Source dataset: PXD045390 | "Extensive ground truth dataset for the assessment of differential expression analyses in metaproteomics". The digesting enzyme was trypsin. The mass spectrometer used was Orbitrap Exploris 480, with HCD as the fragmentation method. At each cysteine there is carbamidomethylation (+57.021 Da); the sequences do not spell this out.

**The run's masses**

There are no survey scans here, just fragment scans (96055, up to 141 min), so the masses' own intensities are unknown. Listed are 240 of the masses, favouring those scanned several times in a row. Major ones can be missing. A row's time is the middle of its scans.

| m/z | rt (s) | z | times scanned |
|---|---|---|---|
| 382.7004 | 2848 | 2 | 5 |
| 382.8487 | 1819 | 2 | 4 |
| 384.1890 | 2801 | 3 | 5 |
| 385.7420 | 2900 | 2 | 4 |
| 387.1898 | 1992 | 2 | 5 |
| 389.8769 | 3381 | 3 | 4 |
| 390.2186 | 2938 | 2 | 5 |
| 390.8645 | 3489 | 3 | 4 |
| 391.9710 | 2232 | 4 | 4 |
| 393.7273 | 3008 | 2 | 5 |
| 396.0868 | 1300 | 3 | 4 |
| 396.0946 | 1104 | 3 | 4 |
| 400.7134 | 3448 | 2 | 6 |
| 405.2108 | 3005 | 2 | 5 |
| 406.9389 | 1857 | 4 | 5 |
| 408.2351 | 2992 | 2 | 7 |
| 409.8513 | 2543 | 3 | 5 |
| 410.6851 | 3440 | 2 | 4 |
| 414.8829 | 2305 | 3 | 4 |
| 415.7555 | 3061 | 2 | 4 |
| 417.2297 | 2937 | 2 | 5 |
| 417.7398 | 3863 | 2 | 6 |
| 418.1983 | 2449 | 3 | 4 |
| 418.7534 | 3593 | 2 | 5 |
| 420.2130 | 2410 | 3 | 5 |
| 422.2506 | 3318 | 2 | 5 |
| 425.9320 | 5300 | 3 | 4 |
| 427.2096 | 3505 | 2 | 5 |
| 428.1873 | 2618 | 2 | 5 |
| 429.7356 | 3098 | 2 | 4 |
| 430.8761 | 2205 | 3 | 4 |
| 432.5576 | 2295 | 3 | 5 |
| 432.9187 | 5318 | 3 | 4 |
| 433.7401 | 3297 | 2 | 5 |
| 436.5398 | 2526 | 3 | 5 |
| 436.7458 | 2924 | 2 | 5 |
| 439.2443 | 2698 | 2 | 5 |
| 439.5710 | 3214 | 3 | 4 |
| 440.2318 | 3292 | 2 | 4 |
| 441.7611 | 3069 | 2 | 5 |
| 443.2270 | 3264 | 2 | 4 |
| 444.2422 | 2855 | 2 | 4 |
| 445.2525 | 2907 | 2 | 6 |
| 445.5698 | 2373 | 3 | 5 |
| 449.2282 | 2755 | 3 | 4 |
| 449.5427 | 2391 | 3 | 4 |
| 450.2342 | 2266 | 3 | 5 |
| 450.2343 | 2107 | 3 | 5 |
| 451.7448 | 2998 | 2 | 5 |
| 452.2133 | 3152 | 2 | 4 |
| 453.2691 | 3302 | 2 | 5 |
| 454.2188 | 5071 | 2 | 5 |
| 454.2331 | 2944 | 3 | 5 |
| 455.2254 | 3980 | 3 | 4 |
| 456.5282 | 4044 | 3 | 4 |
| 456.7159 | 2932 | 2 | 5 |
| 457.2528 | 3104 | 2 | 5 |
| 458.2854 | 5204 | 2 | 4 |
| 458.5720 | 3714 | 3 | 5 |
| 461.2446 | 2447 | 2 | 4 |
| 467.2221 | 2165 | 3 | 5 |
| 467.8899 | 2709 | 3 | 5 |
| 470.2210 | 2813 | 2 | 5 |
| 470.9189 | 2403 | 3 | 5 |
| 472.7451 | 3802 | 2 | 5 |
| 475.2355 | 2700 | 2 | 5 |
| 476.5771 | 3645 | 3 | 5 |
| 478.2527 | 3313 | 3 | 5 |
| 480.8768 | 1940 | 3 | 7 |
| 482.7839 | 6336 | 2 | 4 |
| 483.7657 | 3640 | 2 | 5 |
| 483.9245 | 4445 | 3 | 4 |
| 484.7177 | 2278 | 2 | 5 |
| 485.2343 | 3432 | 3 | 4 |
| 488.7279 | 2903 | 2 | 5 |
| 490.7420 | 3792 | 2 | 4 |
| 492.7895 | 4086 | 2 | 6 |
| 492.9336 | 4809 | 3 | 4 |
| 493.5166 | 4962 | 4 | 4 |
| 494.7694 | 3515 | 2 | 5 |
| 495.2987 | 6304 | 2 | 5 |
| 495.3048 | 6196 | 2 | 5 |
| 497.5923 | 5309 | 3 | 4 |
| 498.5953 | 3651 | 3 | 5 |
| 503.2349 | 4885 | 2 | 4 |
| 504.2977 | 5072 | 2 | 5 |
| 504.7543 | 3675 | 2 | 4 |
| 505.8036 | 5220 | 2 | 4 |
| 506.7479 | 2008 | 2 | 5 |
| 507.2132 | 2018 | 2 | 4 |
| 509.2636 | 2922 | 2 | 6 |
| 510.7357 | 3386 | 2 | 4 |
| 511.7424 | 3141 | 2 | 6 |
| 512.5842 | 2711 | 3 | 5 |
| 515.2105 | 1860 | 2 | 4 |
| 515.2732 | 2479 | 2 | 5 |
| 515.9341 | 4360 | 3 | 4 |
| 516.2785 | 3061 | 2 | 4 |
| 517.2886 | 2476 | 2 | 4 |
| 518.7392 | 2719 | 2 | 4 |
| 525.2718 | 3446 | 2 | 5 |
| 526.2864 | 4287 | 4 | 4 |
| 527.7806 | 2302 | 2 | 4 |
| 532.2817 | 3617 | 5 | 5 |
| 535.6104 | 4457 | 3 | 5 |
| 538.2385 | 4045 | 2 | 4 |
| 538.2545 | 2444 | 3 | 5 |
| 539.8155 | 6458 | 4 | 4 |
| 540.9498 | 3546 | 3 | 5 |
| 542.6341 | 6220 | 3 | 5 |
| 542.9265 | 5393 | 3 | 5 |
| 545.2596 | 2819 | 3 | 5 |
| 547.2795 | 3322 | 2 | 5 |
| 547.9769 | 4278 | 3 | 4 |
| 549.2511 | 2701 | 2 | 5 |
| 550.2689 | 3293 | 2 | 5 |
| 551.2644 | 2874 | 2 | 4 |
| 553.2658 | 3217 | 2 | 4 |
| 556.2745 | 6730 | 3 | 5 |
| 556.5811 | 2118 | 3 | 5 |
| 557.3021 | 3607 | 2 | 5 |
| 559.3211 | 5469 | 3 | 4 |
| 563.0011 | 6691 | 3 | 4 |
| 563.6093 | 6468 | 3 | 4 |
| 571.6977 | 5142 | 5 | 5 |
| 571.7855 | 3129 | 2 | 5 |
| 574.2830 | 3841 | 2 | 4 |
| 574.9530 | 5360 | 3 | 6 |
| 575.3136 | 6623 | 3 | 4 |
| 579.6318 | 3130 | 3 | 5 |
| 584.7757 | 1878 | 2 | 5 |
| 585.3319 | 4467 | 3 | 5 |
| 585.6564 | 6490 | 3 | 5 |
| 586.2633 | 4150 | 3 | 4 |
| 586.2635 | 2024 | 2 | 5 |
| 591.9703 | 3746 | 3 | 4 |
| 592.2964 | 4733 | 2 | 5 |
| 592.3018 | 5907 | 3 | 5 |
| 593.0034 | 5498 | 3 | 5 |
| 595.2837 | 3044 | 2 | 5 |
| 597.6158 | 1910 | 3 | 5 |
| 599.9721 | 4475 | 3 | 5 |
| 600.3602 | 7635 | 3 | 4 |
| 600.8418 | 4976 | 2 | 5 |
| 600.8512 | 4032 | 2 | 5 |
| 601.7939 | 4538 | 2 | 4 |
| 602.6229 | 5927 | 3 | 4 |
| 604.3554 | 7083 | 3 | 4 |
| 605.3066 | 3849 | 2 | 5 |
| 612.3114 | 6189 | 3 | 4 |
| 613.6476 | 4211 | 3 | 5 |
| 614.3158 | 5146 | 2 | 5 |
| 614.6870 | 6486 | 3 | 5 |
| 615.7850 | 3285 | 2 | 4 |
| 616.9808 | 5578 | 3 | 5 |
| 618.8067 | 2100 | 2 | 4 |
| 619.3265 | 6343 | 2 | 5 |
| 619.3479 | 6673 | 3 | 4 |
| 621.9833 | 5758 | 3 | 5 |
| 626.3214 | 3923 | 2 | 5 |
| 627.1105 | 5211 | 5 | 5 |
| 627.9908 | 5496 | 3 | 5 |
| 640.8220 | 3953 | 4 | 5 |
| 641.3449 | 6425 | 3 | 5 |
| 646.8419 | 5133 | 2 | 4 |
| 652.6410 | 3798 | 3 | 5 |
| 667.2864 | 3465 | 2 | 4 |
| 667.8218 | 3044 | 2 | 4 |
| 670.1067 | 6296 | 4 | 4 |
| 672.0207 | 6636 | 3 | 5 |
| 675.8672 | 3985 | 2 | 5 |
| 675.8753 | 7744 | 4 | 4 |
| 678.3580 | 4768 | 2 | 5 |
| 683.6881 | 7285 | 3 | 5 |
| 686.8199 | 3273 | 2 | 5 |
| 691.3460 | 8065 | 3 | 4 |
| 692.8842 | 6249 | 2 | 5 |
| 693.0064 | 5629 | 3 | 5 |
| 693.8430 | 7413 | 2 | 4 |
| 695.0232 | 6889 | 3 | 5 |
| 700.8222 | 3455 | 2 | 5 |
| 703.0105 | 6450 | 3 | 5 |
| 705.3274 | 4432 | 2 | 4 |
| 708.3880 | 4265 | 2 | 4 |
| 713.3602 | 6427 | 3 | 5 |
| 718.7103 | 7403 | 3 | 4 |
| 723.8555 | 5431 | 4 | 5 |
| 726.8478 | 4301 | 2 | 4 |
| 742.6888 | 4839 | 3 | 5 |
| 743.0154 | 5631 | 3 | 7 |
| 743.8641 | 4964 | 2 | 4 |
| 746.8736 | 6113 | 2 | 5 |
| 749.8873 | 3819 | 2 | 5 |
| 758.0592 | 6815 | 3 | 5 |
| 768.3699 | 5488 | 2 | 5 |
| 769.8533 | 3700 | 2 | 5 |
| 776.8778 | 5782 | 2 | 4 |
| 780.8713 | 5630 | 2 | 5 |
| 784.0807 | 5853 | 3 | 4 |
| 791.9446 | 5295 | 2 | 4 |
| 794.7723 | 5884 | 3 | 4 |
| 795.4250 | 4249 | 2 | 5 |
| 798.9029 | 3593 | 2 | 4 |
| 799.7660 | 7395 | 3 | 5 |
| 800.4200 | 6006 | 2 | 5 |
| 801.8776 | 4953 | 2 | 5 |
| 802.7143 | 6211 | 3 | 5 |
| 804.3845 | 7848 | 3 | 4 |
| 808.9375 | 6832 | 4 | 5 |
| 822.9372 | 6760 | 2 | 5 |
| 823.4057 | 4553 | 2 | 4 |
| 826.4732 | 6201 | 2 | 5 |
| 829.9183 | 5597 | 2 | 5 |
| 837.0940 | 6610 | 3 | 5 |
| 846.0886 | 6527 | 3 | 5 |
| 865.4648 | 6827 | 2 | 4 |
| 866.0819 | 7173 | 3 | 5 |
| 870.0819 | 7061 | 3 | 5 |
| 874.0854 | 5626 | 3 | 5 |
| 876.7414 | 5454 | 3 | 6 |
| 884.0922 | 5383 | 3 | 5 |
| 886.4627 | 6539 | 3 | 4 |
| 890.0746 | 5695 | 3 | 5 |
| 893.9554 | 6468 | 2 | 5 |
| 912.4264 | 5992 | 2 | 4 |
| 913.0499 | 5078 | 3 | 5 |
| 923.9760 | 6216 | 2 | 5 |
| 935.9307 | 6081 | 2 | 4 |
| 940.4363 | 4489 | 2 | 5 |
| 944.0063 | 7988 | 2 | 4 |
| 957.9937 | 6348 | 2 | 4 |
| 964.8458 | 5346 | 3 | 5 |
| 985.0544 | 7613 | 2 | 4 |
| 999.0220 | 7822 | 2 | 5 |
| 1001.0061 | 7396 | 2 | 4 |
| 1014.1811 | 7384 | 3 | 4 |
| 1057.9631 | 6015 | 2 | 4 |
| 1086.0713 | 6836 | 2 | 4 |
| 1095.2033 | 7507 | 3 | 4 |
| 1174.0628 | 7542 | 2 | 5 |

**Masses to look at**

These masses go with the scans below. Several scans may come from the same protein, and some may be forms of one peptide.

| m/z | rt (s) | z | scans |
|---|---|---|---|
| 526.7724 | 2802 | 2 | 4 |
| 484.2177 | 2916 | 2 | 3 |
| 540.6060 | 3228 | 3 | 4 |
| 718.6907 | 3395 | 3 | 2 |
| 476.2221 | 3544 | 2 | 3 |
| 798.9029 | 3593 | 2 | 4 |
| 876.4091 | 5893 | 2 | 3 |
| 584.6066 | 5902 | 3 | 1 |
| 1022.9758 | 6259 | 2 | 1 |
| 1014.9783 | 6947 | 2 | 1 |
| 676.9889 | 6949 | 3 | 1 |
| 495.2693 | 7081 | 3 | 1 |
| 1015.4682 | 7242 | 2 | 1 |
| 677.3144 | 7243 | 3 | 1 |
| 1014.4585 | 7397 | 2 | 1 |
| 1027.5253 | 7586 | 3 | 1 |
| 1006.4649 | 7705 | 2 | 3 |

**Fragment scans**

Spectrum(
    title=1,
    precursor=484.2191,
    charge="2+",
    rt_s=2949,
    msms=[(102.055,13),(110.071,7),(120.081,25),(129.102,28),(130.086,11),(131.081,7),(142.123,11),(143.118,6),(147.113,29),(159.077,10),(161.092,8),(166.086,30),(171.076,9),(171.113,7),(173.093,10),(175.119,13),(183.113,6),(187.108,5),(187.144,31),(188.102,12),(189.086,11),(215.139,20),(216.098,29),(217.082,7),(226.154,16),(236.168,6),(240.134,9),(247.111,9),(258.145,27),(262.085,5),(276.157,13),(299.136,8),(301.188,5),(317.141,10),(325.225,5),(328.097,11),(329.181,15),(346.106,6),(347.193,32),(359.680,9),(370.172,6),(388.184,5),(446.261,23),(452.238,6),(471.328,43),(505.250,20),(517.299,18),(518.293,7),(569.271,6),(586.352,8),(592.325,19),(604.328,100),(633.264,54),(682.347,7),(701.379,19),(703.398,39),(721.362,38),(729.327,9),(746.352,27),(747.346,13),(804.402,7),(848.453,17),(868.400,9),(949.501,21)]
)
Matches:
* ESM(ox)VGSWR (confidence 0.95)
Protein: Outer membrane lipoprotein omp19 (RL4441, Q1MAV8, Rhizobium johnstonii)
Identified fragments:
- 604.33: y5
- 505.25: y4
- 175.12: y1
- 102.06: a1
- 189.09: a2
- 217.08: b2
- 346.11: b3-H2O
Likely also present: M(ox)NKNELVSAVAEK, 3+, precursor 483.58. Ions: y1 147.11, b2 262.09, y2 276.16, y3 347.19, y4 446.26, y5 517.30, b5 633.26, y7 703.40, b6 746.35

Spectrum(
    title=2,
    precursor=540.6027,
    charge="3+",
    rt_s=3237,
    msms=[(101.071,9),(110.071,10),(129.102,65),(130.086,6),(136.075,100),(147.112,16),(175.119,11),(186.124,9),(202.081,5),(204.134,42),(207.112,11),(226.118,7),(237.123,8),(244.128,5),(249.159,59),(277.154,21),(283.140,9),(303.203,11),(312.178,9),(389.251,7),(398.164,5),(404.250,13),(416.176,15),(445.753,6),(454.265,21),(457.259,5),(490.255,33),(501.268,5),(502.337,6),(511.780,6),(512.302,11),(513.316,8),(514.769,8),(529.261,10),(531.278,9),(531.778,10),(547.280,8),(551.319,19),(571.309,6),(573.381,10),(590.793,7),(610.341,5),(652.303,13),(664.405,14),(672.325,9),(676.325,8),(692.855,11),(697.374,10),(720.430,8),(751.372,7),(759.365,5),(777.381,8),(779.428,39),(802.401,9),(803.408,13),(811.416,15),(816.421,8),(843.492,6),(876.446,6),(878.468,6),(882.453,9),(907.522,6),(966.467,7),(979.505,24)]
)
Matches:
* YLYSNPANSAHLNR (confidence 0.99)
Protein: PAC domain-containing protein (RL2811, Q1MFH3, Rhizobium johnstonii)
Identified fragments:
- 136.08: Imm-Y
- 249.16: a2
- 490.26: y9++
- 979.51: y9
- 277.15: b2
- 811.42: y7
- 175.12: y1
- 697.37: y6
- 110.07: Imm-H
- 672.33: y12++
- 283.14: internal NPA
- 882.45: y8
- 547.28: y10++
- 590.79: y11++
- 610.34: y5
Likely also present: GDKDIFTVGK, 2+, precursor 540.29. Ions: y1 147.11, y2 204.13, y3 303.20, y4 404.25, b4 416.18, b5 529.26, y5 551.32, y6 664.41, b6 676.33, b7 777.38, y7 779.43, b8 876.45, y8 907.52

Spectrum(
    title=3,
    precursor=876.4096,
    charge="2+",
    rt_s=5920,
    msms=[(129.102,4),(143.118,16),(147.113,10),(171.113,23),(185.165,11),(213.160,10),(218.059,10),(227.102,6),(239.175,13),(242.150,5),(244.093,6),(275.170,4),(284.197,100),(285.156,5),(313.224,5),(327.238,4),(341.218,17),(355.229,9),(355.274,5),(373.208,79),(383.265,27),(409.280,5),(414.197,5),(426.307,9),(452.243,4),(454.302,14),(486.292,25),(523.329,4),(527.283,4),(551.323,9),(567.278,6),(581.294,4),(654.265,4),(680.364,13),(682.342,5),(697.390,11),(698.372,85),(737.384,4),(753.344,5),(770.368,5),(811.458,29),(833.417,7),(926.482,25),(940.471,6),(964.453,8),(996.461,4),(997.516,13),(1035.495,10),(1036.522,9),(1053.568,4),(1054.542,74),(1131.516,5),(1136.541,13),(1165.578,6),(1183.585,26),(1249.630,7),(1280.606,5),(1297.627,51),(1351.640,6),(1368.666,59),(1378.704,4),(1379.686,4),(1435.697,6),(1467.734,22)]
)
Matches:
* GCVGELTAMGSWEVAGK (confidence 0.90)
Protein: Outer membrane lipoprotein omp19 (RL4441, Q1MAV8, Rhizobium johnstonii)
Identified fragments:
- 1136.54: y11
- 218.06: b2
- 147.11: y1
- 1035.50: y10
- 964.45: y9
- 833.42: y8
- 1249.63: y12
- 1435.70: y14
- 275.17: y3
- 129.10: y1-H2O
Likely also present: GIIVANEGADLPDLPEK, 2+, precursor 875.97. Ions: b2 171.11, b3 284.20, y3 373.21, b4 383.27, b5 454.30, y4 486.29, b7 697.39, y6 698.37, y7 811.46, y8 926.48, b10 940.47, y9 997.52, y10 1054.54, y11 1183.59, y12 1297.63, y13 1368.67, y14 1467.73

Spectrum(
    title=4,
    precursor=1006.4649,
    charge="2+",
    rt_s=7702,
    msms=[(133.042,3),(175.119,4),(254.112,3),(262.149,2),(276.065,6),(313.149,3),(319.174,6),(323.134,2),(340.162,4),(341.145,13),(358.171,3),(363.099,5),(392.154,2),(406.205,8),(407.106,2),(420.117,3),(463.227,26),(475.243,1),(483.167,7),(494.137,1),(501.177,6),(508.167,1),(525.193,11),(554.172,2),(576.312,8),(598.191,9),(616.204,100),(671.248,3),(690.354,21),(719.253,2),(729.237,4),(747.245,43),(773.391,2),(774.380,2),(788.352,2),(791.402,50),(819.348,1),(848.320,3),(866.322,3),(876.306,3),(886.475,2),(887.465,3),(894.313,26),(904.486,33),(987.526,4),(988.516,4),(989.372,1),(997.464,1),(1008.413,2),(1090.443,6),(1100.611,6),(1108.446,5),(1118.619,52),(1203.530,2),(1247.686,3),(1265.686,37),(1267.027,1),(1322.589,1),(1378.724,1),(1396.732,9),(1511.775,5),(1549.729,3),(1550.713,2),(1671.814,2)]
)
Matches:
* VN(-nh3)GSCDMFLTLTNLGSGSR (confidence 0.70)
Protein: Outer membrane lipoprotein omp19 (RL4441, Q1MAV8, Rhizobium johnstonii), if the peptide is right
Identified fragments:
- 616.20: b6
- 1118.62: y11
- 791.40: y8
- 747.25: b7
- 1265.69: y12
- 904.49: y9
- 894.31: b8
- 463.23: y5
- 690.35: y7
- 341.15: b4
- 598.19: b6-H2O
- 1396.73: y13
- 406.21: y4
- 576.31: y6
- 483.17: b5-H2O
- 319.17: y3
- 1090.44: b10-H2O
- 276.07: internal CD
- 1100.61: y11-H2O
- 501.18: b5
- 363.10: internal SCD
- 1108.45: b10
- 729.24: b7-H2O
- 988.52: y10-NH3
- 175.12: y1
- 987.53: y10-H2O
- 1247.69: y12-H2O
- 313.15: a4
- 876.31: b8-H2O
- 133.04: Imm-C(cam)
- 866.32: a8
- 420.12: internal GSCD
- 254.11: b3
- 887.47: y9-NH3
- 774.38: y8-NH3
- 1203.53: b11-H2O
- 407.11: internal CDM
- 262.15: y2
- 323.13: b4-H2O
- 719.25: a7
- 886.48: y9-H2O
- 773.39: y8-H2O
- 554.17: internal CDMF
- 997.46: precursor-H2O++
- 494.14: internal SCDM
- 1378.72: y13-H2O
- 1322.59: b12

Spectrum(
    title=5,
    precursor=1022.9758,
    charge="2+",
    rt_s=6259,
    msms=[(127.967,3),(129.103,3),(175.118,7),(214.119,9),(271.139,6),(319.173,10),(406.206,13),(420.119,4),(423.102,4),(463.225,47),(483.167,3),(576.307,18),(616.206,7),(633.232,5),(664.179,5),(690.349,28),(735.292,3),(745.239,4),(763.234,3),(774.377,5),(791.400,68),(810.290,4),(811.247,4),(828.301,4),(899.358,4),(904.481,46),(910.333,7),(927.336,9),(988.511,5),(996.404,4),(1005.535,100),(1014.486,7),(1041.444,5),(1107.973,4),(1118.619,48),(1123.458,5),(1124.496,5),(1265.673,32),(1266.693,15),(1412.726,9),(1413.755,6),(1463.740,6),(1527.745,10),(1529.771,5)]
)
Matches:
* VNGSCDM(ox)FLTLTNLGSGSR (confidence 0.99)
Protein: Outer membrane lipoprotein omp19 (RL4441, Q1MAV8, Rhizobium johnstonii)
Identified fragments:
- 1005.54: y10
- 791.40: y8
- 1118.62: y11
- 463.23: y5
- 904.48: y9
- 1265.67: y12
- 690.35: y7
- 576.31: y6
- 406.21: y4
- 1527.75: y14
- 319.17: y3
- 1412.73: y13
- 214.12: b2
- 927.34: b8
- 175.12: y1
- 616.21: b6-NH3
- 271.14: b3
- 1463.74: y14-CH4SO
- 1123.46: b10-H2O
- 988.51: y10-NH3
- 774.38: y8-NH3
- 633.23: b6
- 423.10: internal CDM(ox)
- 420.12: internal GSCD
- 763.23: b7-NH3

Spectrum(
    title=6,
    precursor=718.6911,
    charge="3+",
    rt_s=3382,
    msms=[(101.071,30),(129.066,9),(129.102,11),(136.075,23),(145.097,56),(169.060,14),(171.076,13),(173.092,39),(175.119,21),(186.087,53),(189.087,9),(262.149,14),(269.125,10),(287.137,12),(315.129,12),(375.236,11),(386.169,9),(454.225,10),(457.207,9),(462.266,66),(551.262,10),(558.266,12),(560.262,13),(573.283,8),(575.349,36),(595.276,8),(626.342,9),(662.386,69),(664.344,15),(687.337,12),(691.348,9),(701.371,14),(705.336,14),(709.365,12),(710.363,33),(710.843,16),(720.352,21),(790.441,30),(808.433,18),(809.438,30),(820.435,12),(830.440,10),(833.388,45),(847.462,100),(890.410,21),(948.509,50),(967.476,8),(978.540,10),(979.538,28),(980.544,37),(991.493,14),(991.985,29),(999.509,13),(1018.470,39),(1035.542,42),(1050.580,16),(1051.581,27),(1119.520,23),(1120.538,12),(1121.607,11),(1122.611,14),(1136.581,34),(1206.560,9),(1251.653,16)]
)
Matches:
* TADNRFQGQTSTGQSISLSR (confidence 0.99)
Protein: Outer membrane lipoprotein omp19 (RL4441, Q1MAV8, Rhizobium johnstonii)
Identified fragments:
- 847.46: y8
- 662.39: y6
- 462.27: y4
- 145.10: a2
- 948.51: y9
- 833.39: b7
- 1035.54: y10
- 173.09: b2
- 1018.47: b9
- 575.35: y5
- 1136.58: y11
- 101.07: Imm-Q
- 790.44: y7
- 1119.52: b10
- 175.12: y1
- 890.41: b8
- 705.34: b6
- 991.49: y18++
- 262.15: y2
- 560.26: b10++
- 171.08: internal TS-H2O
- 287.14: internal GQT
- 558.27: b5
- 375.24: y3
- 551.26: b10-H2O++
- 830.44: y8-NH3
- 269.13: internal GQT-H2O
- 1206.56: b11
- 189.09: internal TS
Likely also present: GQEAAGIVSFDGKR, 2+, precursor 717.87. Ions: b2 186.09, b3 315.13, b4 386.17, b5 457.21, y6 709.37, y7 808.43, y9 978.54

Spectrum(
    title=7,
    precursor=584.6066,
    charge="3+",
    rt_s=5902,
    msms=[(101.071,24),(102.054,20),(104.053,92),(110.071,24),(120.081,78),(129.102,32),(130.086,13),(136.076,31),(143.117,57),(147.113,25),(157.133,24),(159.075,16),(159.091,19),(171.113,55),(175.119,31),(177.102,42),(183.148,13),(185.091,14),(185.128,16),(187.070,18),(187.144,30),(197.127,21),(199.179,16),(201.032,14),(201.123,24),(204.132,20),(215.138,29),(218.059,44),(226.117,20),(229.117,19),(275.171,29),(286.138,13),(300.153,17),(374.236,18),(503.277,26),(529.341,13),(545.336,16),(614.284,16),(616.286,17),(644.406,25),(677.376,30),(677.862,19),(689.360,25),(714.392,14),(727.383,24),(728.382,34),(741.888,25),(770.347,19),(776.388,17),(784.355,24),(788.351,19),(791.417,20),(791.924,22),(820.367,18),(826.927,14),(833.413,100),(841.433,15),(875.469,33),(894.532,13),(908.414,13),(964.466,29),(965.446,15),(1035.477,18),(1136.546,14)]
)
The same neutral mass as scan 3, at another charge and at about the same time. Recurring here: that scan's b2, y1, y3, y8, y9, y10 and y11.
Matches:
* GCVGELTAMGSWEVAGK (confidence 0.99)
Protein: Outer membrane lipoprotein omp19 (RL4441, Q1MAV8, Rhizobium johnstonii)
Identified fragments:
- 833.41: y8
- 104.05: Imm-M
- 218.06: b2
- 129.10: y1-H2O
- 964.47: y9
- 275.17: y3
- 503.28: y5
- 147.11: y1
- 689.36: y6
- 204.13: y2
- 102.05: Imm-E
- 788.35: b8
- 159.09: Imm-W
- 770.35: b8-H2O
- 374.24: y4
- 1035.48: y10
- 776.39: y7
- 300.15: internal GEL
- 616.29: b6
- 1136.55: y11
- 286.14: internal VGE
- 130.09: y1-NH3

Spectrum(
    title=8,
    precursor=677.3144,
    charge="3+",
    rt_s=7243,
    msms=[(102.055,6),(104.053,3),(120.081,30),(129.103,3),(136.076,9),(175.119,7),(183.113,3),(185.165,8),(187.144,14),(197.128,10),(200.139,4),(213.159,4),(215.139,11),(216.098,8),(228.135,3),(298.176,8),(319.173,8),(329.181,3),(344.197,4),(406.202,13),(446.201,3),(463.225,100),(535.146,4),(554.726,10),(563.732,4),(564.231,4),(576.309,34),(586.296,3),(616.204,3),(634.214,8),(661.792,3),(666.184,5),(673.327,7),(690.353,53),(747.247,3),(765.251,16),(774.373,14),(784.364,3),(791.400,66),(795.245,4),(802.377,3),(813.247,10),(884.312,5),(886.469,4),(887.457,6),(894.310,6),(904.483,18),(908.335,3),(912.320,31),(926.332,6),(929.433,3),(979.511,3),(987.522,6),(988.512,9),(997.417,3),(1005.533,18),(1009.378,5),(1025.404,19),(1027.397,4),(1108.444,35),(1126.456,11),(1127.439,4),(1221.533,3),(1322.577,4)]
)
Compared with scan 5, the neutral mass is about 15.02 Da lighter. The peaks in common include scan 5's y3, y4, y5, y6, y7, y8, y9 and y10. Moved by the same mass: scan 5's b8 to 912.32.
Matches:
* VN(deam)GSCDMFLTLTNLGSGSR (confidence 0.95)
Protein: Outer membrane lipoprotein omp19 (RL4441, Q1MAV8, Rhizobium johnstonii)
Identified fragments:
- 463.23: y5
- 791.40: y8
- 690.35: y7
- 1108.44: b10-H2O
- 576.31: y6
- 912.32: b8
- 120.08: Imm-F
- 1025.40: b9
- 904.48: y9
- 1005.53: y10
- 765.25: b7
- 187.14: internal LT-CO
- 774.37: y8-NH3
- 406.20: y4
- 215.14: internal LT
- 1126.46: b10
- 197.13: internal LT-H2O
- 988.51: y10-NH3
- 634.21: b6
- 216.10: internal TN
- 319.17: y3
- 673.33: y7-NH3
- 175.12: y1
- 887.46: y9-NH3
- 987.52: y10-H2O
- 894.31: b8-H2O
- 200.14: internal NL-CO
- 886.47: y9-H2O
- 1322.58: b12-H2O
- 446.20: y5-NH3
- 329.18: internal LTN
- 228.14: internal NL
- 747.25: b7-H2O
- 616.20: b6-H2O
- 1221.53: b11-H2O
- 997.42: a9
- 104.05: Imm-M

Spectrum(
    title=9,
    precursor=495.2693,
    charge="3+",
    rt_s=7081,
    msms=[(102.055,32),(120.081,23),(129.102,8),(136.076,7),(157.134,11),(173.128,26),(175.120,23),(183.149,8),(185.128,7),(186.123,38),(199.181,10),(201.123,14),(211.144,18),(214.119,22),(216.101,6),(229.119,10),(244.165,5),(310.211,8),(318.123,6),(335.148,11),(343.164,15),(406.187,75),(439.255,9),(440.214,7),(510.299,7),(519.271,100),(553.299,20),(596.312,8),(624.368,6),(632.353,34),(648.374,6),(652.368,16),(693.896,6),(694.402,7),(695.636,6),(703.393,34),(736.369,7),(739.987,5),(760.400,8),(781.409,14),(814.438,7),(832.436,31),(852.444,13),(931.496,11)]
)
Matches:
* NVEPLVEAILACR (confidence 0.99)
Protein: PAC domain-containing protein (RL2811, Q1MFH3, Rhizobium johnstonii)
Identified fragments:
- 519.27: y4
- 406.19: y3
- 186.12: a2
- 703.39: y6
- 632.35: y5
- 102.06: Imm-E
- 832.44: y7
- 175.12: y1
- 214.12: b2
- 553.30: b5
- 211.14: internal PL
- 652.37: b6
- 343.16: b3
- 201.12: internal VE-CO
- 781.41: b7
- 852.44: b8
- 335.15: y2
- 157.13: internal AI-CO
- 931.50: y8
- 229.12: internal VE
- 439.26: internal VEPL
- 310.21: internal PLV
- 183.15: internal PL-CO
- 440.21: b4
- 185.13: internal AI
- 318.12: y2-NH3
- 624.37: a6

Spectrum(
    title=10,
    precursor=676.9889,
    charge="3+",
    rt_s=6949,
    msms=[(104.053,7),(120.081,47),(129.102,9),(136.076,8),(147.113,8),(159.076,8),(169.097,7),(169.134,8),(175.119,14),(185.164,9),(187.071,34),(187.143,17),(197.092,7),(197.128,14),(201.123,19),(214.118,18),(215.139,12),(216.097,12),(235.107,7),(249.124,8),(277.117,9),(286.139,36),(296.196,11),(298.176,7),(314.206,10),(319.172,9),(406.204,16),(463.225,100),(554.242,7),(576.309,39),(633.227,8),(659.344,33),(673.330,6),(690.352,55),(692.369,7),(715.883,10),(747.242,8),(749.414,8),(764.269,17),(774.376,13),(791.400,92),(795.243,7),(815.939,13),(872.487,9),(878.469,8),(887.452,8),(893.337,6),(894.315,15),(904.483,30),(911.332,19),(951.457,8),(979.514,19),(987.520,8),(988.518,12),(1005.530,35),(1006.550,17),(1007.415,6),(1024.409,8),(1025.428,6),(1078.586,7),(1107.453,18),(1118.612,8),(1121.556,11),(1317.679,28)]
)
Against scan 8, the neutral mass is about 0.98 Da lighter. The peaks in common include that scan's y3, y4, y5, y6, y7, y8, y9 and y10. Shifted by that mass: scan 8's b6 to 633.23, b7 to 764.27, b8 to 911.33.
Matches:
* VNGSCDMFLTLTNLGSGSR (confidence 0.99)
Protein: Outer membrane lipoprotein omp19 (RL4441, Q1MAV8, Rhizobium johnstonii)
Identified fragments:
- 463.23: y5
- 791.40: y8
- 690.35: y7
- 120.08: Imm-F
- 576.31: y6
- 1005.53: y10
- 904.48: y9
- 911.33: b8
- 1107.45: b10-H2O
- 214.12: b2
- 764.27: b7
- 187.14: internal LT-CO
- 406.20: y4
- 894.32: b8-NH3
- 175.12: y1
- 197.13: internal LT-H2O
- 774.38: y8-NH3
- 215.14: internal LT
- 216.10: internal TN
- 319.17: y3
- 633.23: b6
- 987.52: y10-H2O
- 747.24: b7-NH3
- 887.45: y9-NH3
- 1118.61: y11
- 104.05: Imm-M
- 197.09: b2-NH3
- 673.33: y7-NH3
Likely also present: DAVISLLPVGLGDKGGEFNK, 3+, precursor 677.04. Ions: y1 147.11, b2 187.07, b3 286.14, y9 951.46, y11 1121.56, y13 1317.68

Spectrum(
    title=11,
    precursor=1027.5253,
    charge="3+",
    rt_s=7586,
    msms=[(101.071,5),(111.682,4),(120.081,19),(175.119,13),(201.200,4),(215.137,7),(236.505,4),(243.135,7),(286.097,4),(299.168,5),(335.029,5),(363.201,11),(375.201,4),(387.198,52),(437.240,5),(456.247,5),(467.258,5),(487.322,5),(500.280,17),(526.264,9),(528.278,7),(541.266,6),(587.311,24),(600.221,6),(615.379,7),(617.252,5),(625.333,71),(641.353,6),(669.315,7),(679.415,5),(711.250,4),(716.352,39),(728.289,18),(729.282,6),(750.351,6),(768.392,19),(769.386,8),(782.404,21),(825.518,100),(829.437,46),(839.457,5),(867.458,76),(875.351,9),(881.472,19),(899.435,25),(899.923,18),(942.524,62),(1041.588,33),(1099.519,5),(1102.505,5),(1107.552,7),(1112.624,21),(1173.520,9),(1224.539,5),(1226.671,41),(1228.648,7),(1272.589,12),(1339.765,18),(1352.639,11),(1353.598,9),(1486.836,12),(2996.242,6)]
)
Matches:
* IEPPPAYVPDTDNGQFLNAVILESLPDR (confidence 0.99)
Protein: PAC domain-containing protein (RL2811, Q1MFH3, Rhizobium johnstonii)
Identified fragments:
- 867.46: b8
- 625.33: internal PPPAYV
- 942.52: y8
- 387.20: y3
- 829.44: y7
- 1226.67: y11
- 716.35: y6
- 1041.59: y9
- 587.31: y5
- 1112.62: y10
- 120.08: Imm-F
- 768.39: b7
- 1339.77: y12
- 500.28: y4
- 175.12: y1
- 1486.84: y13
- 363.20: internal PPPA
- 526.26: internal PPPAY
- 215.14: a2
- 1107.55: y20++
- 243.14: b2
- 528.28: internal PPAYV
- 600.22: internal PDTDNG
- 299.17: internal LNA
- 101.07: Imm-Q
- 437.24: b4
- 375.20: internal FLN

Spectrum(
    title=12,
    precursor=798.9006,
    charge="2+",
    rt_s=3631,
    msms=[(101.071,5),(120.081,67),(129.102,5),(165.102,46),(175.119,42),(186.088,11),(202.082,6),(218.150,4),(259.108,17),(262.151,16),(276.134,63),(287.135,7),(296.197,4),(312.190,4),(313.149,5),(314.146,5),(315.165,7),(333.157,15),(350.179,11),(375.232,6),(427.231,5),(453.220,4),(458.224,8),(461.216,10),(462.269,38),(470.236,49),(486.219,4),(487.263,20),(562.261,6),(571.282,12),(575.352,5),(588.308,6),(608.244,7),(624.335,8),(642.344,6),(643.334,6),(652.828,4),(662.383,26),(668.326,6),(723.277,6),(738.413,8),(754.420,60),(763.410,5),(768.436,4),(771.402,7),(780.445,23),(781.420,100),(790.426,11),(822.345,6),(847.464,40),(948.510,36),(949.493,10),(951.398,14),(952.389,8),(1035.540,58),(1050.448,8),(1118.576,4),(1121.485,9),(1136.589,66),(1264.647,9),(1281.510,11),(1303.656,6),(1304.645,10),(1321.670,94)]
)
Relative to scan 6, this peptide measures about 557.26 Da lighter. Recurring here: that scan's y3, y4, y5, y6, y8, y9, y10 and y11. Moved by the same mass: scan 6's b9 to 461.22 (b4 here), b10 to 562.26 (b5 here).
Matches:
* FQGQTSTGQSISLSR (confidence 0.99)
Protein: Outer membrane lipoprotein omp19 (RL4441, Q1MAV8, Rhizobium johnstonii)
Identified fragments:
- 1321.67: y13
- 120.08: Imm-F
- 1136.59: y11
- 276.13: b2
- 1035.54: y10
- 175.12: y1
- 847.46: y8
- 462.27: y4
- 948.51: y9
- 662.38: y6
- 259.11: b2-NH3
- 262.15: y2
- 333.16: b3
- 186.09: internal QG
- 461.22: b4
- 1304.65: y13-NH3
- 1264.65: y12
- 287.14: internal GQT
- 1303.66: y13-H2O
- 375.23: y3
- 562.26: b5
- 314.15: internal QGQ
- 575.35: y5
- 101.07: Imm-Q
- 652.83: y13-NH3++
- 1118.58: y11-H2O

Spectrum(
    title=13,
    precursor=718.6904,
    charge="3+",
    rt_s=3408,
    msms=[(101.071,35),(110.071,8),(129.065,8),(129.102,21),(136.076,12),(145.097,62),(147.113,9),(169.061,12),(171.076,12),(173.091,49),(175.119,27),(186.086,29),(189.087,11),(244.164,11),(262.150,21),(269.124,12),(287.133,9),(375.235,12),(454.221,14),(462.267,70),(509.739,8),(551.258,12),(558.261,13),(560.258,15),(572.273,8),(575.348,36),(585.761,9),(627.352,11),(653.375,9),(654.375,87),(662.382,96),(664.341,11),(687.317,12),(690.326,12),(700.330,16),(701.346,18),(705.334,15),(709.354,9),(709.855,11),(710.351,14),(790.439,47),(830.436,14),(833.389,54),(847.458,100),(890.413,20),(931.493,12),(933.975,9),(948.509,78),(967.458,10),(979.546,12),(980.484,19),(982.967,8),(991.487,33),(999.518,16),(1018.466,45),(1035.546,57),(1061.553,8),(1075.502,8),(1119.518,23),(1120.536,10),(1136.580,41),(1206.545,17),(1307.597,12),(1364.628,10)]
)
The same precursor as scan 6 and at about the same time. Shared peaks include scan 6's y5, y6, y7, y8, y9, y10, y11 and y18++.
Matches:
* TADNRFQGQTSTGQSISLSR (confidence 0.99)
Protein: Outer membrane lipoprotein omp19 (RL4441, Q1MAV8, Rhizobium johnstonii)
Identified fragments:
- 847.46: y8
- 662.38: y6
- 948.51: y9
- 462.27: y4
- 145.10: a2
- 1035.55: y10
- 833.39: b7
- 173.09: b2
- 790.44: y7
- 1018.47: b9
- 1136.58: y11
- 575.35: y5
- 101.07: Imm-Q
- 991.49: y18++
- 186.09: internal QG
- 175.12: y1
- 1119.52: b10
- 262.15: y2
- 890.41: b8
- 1206.55: b11
- 705.33: b6
- 560.26: b10++
- 830.44: y8-NH3
- 558.26: b5
- 1307.60: b12
- 551.26: b10-H2O++
- 269.12: internal GQT-H2O
- 687.32: b6-H2O
- 931.49: y9-NH3
- 375.24: y3
- 171.08: internal TS-H2O
- 189.09: internal TS
- 1364.63: b13
- 287.13: internal GQT
- 933.98: y17++
- 982.97: y18-NH3++
- 509.74: b9++

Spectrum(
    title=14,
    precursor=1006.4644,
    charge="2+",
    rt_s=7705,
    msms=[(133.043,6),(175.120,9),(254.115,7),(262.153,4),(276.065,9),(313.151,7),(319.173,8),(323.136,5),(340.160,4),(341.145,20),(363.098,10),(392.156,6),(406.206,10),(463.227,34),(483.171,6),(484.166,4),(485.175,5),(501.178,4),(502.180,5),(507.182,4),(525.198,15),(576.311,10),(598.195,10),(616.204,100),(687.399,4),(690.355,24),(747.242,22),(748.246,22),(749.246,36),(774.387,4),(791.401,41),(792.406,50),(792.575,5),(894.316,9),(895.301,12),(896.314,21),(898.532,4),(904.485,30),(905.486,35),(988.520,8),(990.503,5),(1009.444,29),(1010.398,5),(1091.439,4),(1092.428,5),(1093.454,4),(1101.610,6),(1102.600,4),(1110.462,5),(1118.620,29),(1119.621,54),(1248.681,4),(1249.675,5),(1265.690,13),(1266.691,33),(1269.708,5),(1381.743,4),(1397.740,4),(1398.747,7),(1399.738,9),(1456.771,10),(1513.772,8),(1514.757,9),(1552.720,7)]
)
Relative to scan 10, this peptide measures about 17.03 Da lighter. The peaks in common include that scan's y3, y4, y5, y6, y7, y8, y9 and y11. Shifted by that mass: that scan's b6 to 616.20, b7 to 747.24, b8 to 894.32.
Matches:
* VN(-nh3)GSCDMFLTLTNLGSGSR (confidence 0.70)
Protein: Outer membrane lipoprotein omp19 (RL4441, Q1MAV8, Rhizobium johnstonii), if the peptide is right
Identified fragments:
- 616.20: b6
- 791.40: y8
- 463.23: y5
- 904.49: y9
- 1118.62: y11
- 690.36: y7
- 747.24: b7
- 341.15: b4
- 1265.69: y12
- 576.31: y6
- 406.21: y4
- 598.20: b6-H2O
- 363.10: internal SCD
- 175.12: y1
- 276.07: internal CD
- 894.32: b8
- 319.17: y3
- 313.15: a4
- 254.12: b3
- 133.04: Imm-C(cam)
- 483.17: b5-H2O
- 323.14: b4-H2O
- 501.18: b5
- 262.15: y2

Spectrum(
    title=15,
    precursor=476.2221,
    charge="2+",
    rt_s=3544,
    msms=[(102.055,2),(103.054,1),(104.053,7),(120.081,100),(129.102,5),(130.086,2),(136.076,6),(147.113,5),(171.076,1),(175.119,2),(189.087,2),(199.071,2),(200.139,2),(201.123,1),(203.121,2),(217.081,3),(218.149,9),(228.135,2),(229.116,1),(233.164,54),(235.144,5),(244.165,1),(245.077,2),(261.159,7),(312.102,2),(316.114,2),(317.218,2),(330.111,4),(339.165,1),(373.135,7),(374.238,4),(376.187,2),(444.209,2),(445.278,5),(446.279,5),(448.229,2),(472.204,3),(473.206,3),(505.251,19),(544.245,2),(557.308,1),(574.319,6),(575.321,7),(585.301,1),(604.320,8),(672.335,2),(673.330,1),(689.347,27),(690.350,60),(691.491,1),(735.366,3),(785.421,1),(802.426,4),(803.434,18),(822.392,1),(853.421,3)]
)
Compared with scan 1, the neutral mass is about 15.99 Da lighter. The peaks in common include scan 1's b2, y1, y4 and y5.
Matches:
* ESMVGSWR (confidence 0.90)
Protein: Outer membrane lipoprotein omp19 (RL4441, Q1MAV8, Rhizobium johnstonii)
Identified fragments:
- 505.25: y4
- 604.32: y5
- 104.05: Imm-M
- 330.11: b3-H2O
- 735.37: y6
- 217.08: b2
- 199.07: b2-H2O
- 175.12: y1
- 448.23: y3
- 189.09: a2
- 102.06: a1
- 822.39: y7
Likely also present: FLDEAGVAK, 2+, precursor 475.25. Ions: y1 147.11, y2 218.15, b2 261.16, y3 317.22, y4 374.24, b3 376.19, y5 445.28, y6 574.32, y7 689.35, y8 802.43

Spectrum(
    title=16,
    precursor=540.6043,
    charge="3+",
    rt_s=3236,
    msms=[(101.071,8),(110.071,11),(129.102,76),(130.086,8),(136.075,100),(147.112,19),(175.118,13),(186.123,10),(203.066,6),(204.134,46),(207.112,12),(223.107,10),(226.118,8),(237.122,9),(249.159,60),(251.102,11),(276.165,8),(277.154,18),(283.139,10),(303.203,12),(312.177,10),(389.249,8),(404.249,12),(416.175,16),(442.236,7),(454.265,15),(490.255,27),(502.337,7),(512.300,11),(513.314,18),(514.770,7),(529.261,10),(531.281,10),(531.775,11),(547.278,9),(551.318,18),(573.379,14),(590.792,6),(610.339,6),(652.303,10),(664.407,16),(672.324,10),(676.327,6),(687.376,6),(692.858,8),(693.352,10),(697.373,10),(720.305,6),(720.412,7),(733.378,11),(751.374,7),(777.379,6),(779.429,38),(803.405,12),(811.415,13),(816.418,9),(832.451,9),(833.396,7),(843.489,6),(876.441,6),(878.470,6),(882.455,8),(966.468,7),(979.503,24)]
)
Same precursor as scan 2 and at about the same time. Recurring here: scan 2's y6, y7, y8, y9, y9++, y10++, y11++ and y12++.
Matches:
* YLYSNPANSAHLNR (confidence 0.99)
Protein: PAC domain-containing protein (RL2811, Q1MFH3, Rhizobium johnstonii)
Identified fragments:
- 136.08: Imm-Y
- 249.16: a2
- 490.26: y9++
- 979.50: y9
- 277.15: b2
- 811.42: y7
- 175.12: y1
- 110.07: Imm-H
- 672.32: y12++
- 697.37: y6
- 283.14: internal NPA
- 547.28: y10++
- 882.46: y8
- 590.79: y11++
- 610.34: y5
Likely also present: GDKDIFTVGK, 2+, precursor 540.29. Ions: y1 147.11, y2 204.13, y3 303.20, y4 404.25, b4 416.18, b5 529.26, y5 551.32, b6 676.33, b7 777.38, y7 779.43, b8 876.44

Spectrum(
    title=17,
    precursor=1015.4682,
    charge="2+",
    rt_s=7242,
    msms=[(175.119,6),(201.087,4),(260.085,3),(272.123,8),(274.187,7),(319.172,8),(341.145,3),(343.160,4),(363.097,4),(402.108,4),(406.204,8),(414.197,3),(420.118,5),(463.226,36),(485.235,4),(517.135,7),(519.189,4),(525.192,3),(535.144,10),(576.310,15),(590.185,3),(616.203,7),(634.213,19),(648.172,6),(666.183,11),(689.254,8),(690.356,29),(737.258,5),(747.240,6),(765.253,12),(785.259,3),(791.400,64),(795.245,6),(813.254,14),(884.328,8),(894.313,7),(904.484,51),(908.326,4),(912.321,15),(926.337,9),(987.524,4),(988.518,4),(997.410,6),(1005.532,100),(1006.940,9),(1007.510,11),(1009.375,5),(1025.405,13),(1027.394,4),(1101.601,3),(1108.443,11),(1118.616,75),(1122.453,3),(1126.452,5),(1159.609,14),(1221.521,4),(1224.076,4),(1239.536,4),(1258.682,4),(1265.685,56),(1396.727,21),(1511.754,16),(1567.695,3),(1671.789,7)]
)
Same neutral mass as scan 8, in a different charge state and at about the same time. Shared peaks include scan 8's y3, y4, y5, y6, y7, y8, y9 and y10.
Matches:
* VN(deam)GSCDMFLTLTNLGSGSR (confidence 0.98)
Protein: Outer membrane lipoprotein omp19 (RL4441, Q1MAV8, Rhizobium johnstonii)
Identified fragments:
- 1005.53: y10
- 1118.62: y11
- 791.40: y8
- 1265.69: y12
- 904.48: y9
- 463.23: y5
- 690.36: y7
- 1396.73: y13
- 634.21: b6
- 1511.75: y14
- 576.31: y6
- 912.32: b8
- 1025.41: b9
- 765.25: b7
- 1108.44: b10-H2O
- 319.17: y3
- 272.12: b3
- 406.20: y4
- 884.33: a8
- 1671.79: y15
- 616.20: b6-H2O
- 894.31: b8-H2O
- 175.12: y1
- 747.24: b7-H2O
- 997.41: a9
- 420.12: internal N(deam)GSC
- 737.26: a7
- 1126.45: b10
- 987.52: y10-H2O
- 363.10: internal SCD
- 519.19: b5
- 1221.52: b11-H2O
- 1239.54: b11
- 341.15: b4-H2O

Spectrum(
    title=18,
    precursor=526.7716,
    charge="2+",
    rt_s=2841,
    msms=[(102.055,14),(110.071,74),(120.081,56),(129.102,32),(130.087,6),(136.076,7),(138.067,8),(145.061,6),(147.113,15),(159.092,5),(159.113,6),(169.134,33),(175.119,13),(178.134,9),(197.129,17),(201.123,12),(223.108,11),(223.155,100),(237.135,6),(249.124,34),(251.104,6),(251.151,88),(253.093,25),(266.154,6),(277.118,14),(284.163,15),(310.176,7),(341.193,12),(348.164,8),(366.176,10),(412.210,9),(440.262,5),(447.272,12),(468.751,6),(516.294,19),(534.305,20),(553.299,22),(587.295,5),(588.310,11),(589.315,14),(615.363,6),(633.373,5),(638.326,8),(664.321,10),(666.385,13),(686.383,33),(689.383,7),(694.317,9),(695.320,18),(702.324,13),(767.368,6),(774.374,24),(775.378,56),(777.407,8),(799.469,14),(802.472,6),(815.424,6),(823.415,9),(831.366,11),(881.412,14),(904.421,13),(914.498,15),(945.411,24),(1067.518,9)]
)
Matches:
* SGNQLGSVYK (confidence 0.90)
Protein: Outer membrane lipoprotein omp19 (RL4441, Q1MAV8, Rhizobium johnstonii)
Identified fragments:
- 129.10: y1-H2O
- 553.30: y5
- 147.11: y1
- 666.39: y6
- 136.08: Imm-Y
- 310.18: y2
- 130.09: y1-NH3
- 145.06: b2
Likely also present: HIPVSVNEDM(ox)VGHK, 3+, precursor 526.60. Ions: b2 251.15, y3 341.19, y4 440.26, b4 447.27, b5 534.31, y5 587.30, b6 633.37, y6 702.32, y7 831.37, y8 945.41

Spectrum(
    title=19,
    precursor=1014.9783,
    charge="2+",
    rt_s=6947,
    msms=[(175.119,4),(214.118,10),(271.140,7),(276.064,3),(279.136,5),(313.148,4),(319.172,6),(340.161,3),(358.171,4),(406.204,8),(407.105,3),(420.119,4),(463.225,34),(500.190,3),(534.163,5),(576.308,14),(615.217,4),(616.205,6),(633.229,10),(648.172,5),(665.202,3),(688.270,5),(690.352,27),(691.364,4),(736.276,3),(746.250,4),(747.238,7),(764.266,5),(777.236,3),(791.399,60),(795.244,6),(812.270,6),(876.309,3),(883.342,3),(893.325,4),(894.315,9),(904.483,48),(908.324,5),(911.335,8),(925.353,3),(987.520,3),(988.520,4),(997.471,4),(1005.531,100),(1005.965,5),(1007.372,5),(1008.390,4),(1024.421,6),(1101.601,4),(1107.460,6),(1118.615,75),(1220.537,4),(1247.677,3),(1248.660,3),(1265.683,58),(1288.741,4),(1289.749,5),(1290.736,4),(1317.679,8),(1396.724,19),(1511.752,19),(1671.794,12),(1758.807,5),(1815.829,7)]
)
Same neutral mass as scan 10, at another charge and at about the same time. Shared peaks include scan 10's y4, y5, y6, y7, y8, y9, y10 and y11.
Matches:
* VNGSCDMFLTLTNLGSGSR (confidence 0.99)
Protein: Outer membrane lipoprotein omp19 (RL4441, Q1MAV8, Rhizobium johnstonii)
Identified fragments:
- 1005.53: y10
- 1118.62: y11
- 791.40: y8
- 1265.68: y12
- 904.48: y9
- 463.23: y5
- 690.35: y7
- 1396.72: y13
- 1511.75: y14
- 576.31: y6
- 1671.79: y15
- 214.12: b2
- 633.23: b6
- 894.32: b8-NH3
- 911.34: b8
- 406.20: y4
- 271.14: b3
- 1815.83: y17
- 747.24: b7-NH3
- 319.17: y3
- 1024.42: b9
- 1107.46: b10-H2O
- 616.21: b6-NH3
- 764.27: b7
- 1758.81: y16
- 1005.97: precursor-H2O++
- 175.12: y1
- 420.12: internal GSCD
- 358.17: b4
- 893.33: b8-H2O
- 615.22: b6-H2O
- 988.52: y10-H2O M+1
- 1220.54: b11-H2O
- 340.16: b4-H2O
- 736.28: a7
- 987.52: y10-H2O
- 407.11: internal CDM
- 1247.68: y12-H2O
- 500.19: b5-H2O
- 883.34: a8
- 276.06: internal CD
- 1248.66: y12-NH3

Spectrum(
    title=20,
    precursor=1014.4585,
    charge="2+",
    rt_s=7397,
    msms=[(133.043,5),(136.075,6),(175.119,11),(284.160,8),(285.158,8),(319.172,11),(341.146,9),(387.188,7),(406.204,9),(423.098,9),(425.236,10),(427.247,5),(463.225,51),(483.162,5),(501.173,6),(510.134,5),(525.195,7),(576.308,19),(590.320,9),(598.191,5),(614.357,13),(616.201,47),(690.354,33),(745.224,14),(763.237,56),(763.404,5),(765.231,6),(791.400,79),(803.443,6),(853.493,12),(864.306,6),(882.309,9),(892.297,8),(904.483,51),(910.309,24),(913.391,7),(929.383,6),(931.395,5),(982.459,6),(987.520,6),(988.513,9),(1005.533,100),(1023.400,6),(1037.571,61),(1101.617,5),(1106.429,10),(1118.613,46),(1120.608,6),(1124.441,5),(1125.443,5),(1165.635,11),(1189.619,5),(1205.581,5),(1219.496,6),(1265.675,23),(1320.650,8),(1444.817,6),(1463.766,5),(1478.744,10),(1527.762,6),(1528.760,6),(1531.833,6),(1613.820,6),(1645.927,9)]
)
Against scan 5, this peptide measures about 17.03 Da lighter. Shared peaks include scan 5's y6, y7, y8, y9, y10, y11, y12 and y14. Moved by the same mass: that scan's b6 to 616.20, b8 to 910.31.
Matches:
* VN(-nh3)GSCDM(ox)FLTLTNLGSGSR (confidence 0.70)
Protein: Outer membrane lipoprotein omp19 (RL4441, Q1MAV8, Rhizobium johnstonii), if the peptide is right
Identified fragments:
- 1005.53: y10
- 791.40: y8
- 763.24: b7
- 463.23: y5
- 904.48: y9
- 616.20: b6
- 1118.61: y11
- 690.35: y7
- 910.31: b8
- 1265.68: y12
- 576.31: y6
- 745.22: b7-H2O
- 175.12: y1
- 319.17: y3
- 1106.43: b10-H2O
- 882.31: a8
- 341.15: b4
- 423.10: internal CDM(ox)
- 988.51: y10-NH3
- 406.20: y4
- 892.30: b8-H2O
- 1023.40: b9
- 987.52: y10-H2O
- 982.46: precursor-CH4SO++
- 501.17: b5
- 1528.76: y14 M+1
- 1527.76: y14
- 1219.50: b11-H2O
- 1125.44: b10 M+1
- 510.13: internal SCDM(ox)
- 598.19: b6-H2O
- 1124.44: b10
- 483.16: b5-H2O
- 133.04: Imm-C(cam)

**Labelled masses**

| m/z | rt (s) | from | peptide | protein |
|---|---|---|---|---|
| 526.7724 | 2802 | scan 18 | SGNQLGSVYK | Outer membrane lipoprotein omp19 (Q1MAV8) |
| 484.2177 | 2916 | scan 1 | ESM(ox)VGSWR | Outer membrane lipoprotein omp19 (Q1MAV8) |
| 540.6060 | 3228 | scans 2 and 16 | YLYSNPANSAHLNR | PAC domain-containing protein (Q1MFH3) |
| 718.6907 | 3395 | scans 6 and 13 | TADNRFQGQTSTGQSISLSR | Outer membrane lipoprotein omp19 (Q1MAV8) |
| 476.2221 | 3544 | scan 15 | ESMVGSWR | Outer membrane lipoprotein omp19 (Q1MAV8) |
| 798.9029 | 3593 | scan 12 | FQGQTSTGQSISLSR | Outer membrane lipoprotein omp19 (Q1MAV8) |
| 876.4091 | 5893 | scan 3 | GCVGELTAMGSWEVAGK | Outer membrane lipoprotein omp19 (Q1MAV8) |
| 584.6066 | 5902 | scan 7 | GCVGELTAMGSWEVAGK | Outer membrane lipoprotein omp19 (Q1MAV8) |
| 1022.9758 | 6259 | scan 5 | VNGSCDM(ox)FLTLTNLGSGSR | Outer membrane lipoprotein omp19 (Q1MAV8) |
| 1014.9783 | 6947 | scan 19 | VNGSCDMFLTLTNLGSGSR | Outer membrane lipoprotein omp19 (Q1MAV8) |
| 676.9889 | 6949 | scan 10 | VNGSCDMFLTLTNLGSGSR | Outer membrane lipoprotein omp19 (Q1MAV8) |
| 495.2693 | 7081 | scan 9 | NVEPLVEAILACR | PAC domain-containing protein (Q1MFH3) |
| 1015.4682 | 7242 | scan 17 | VN(deam)GSCDMFLTLTNLGSGSR | Outer membrane lipoprotein omp19 (Q1MAV8) |
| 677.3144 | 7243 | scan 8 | VN(deam)GSCDMFLTLTNLGSGSR | Outer membrane lipoprotein omp19 (Q1MAV8) |
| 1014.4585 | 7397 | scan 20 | VN(-nh3)GSCDM(ox)FLTLTNLGSGSR (uncertain) | Outer membrane lipoprotein omp19 (Q1MAV8), if the peptide is right |
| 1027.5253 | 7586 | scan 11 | IEPPPAYVPDTDNGQFLNAVILESLPDR | PAC domain-containing protein (Q1MFH3) |
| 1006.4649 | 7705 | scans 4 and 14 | VN(-nh3)GSCDMFLTLTNLGSGSR (uncertain) | Outer membrane lipoprotein omp19 (Q1MAV8), if the peptide is right |

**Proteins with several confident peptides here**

- Scans 1, 3, 5, 6, 7, 8, 10, 12, 13, 15, 17, 18 and 19: 6 peptides of Outer membrane lipoprotein omp19 (RL4441, Q1MAV8, Rhizobium johnstonii). These scans cover residues 87-113, 118-134 and 142-171 of its 171 residues. Scans 4, 14 and 20 may belong here too.
- Scans 2, 9, 11 and 16: 3 peptides of PAC domain-containing protein (RL2811, Q1MFH3, Rhizobium johnstonii). These scans cover residues 81-93, 153-180 and 190-203 of its 286 residues.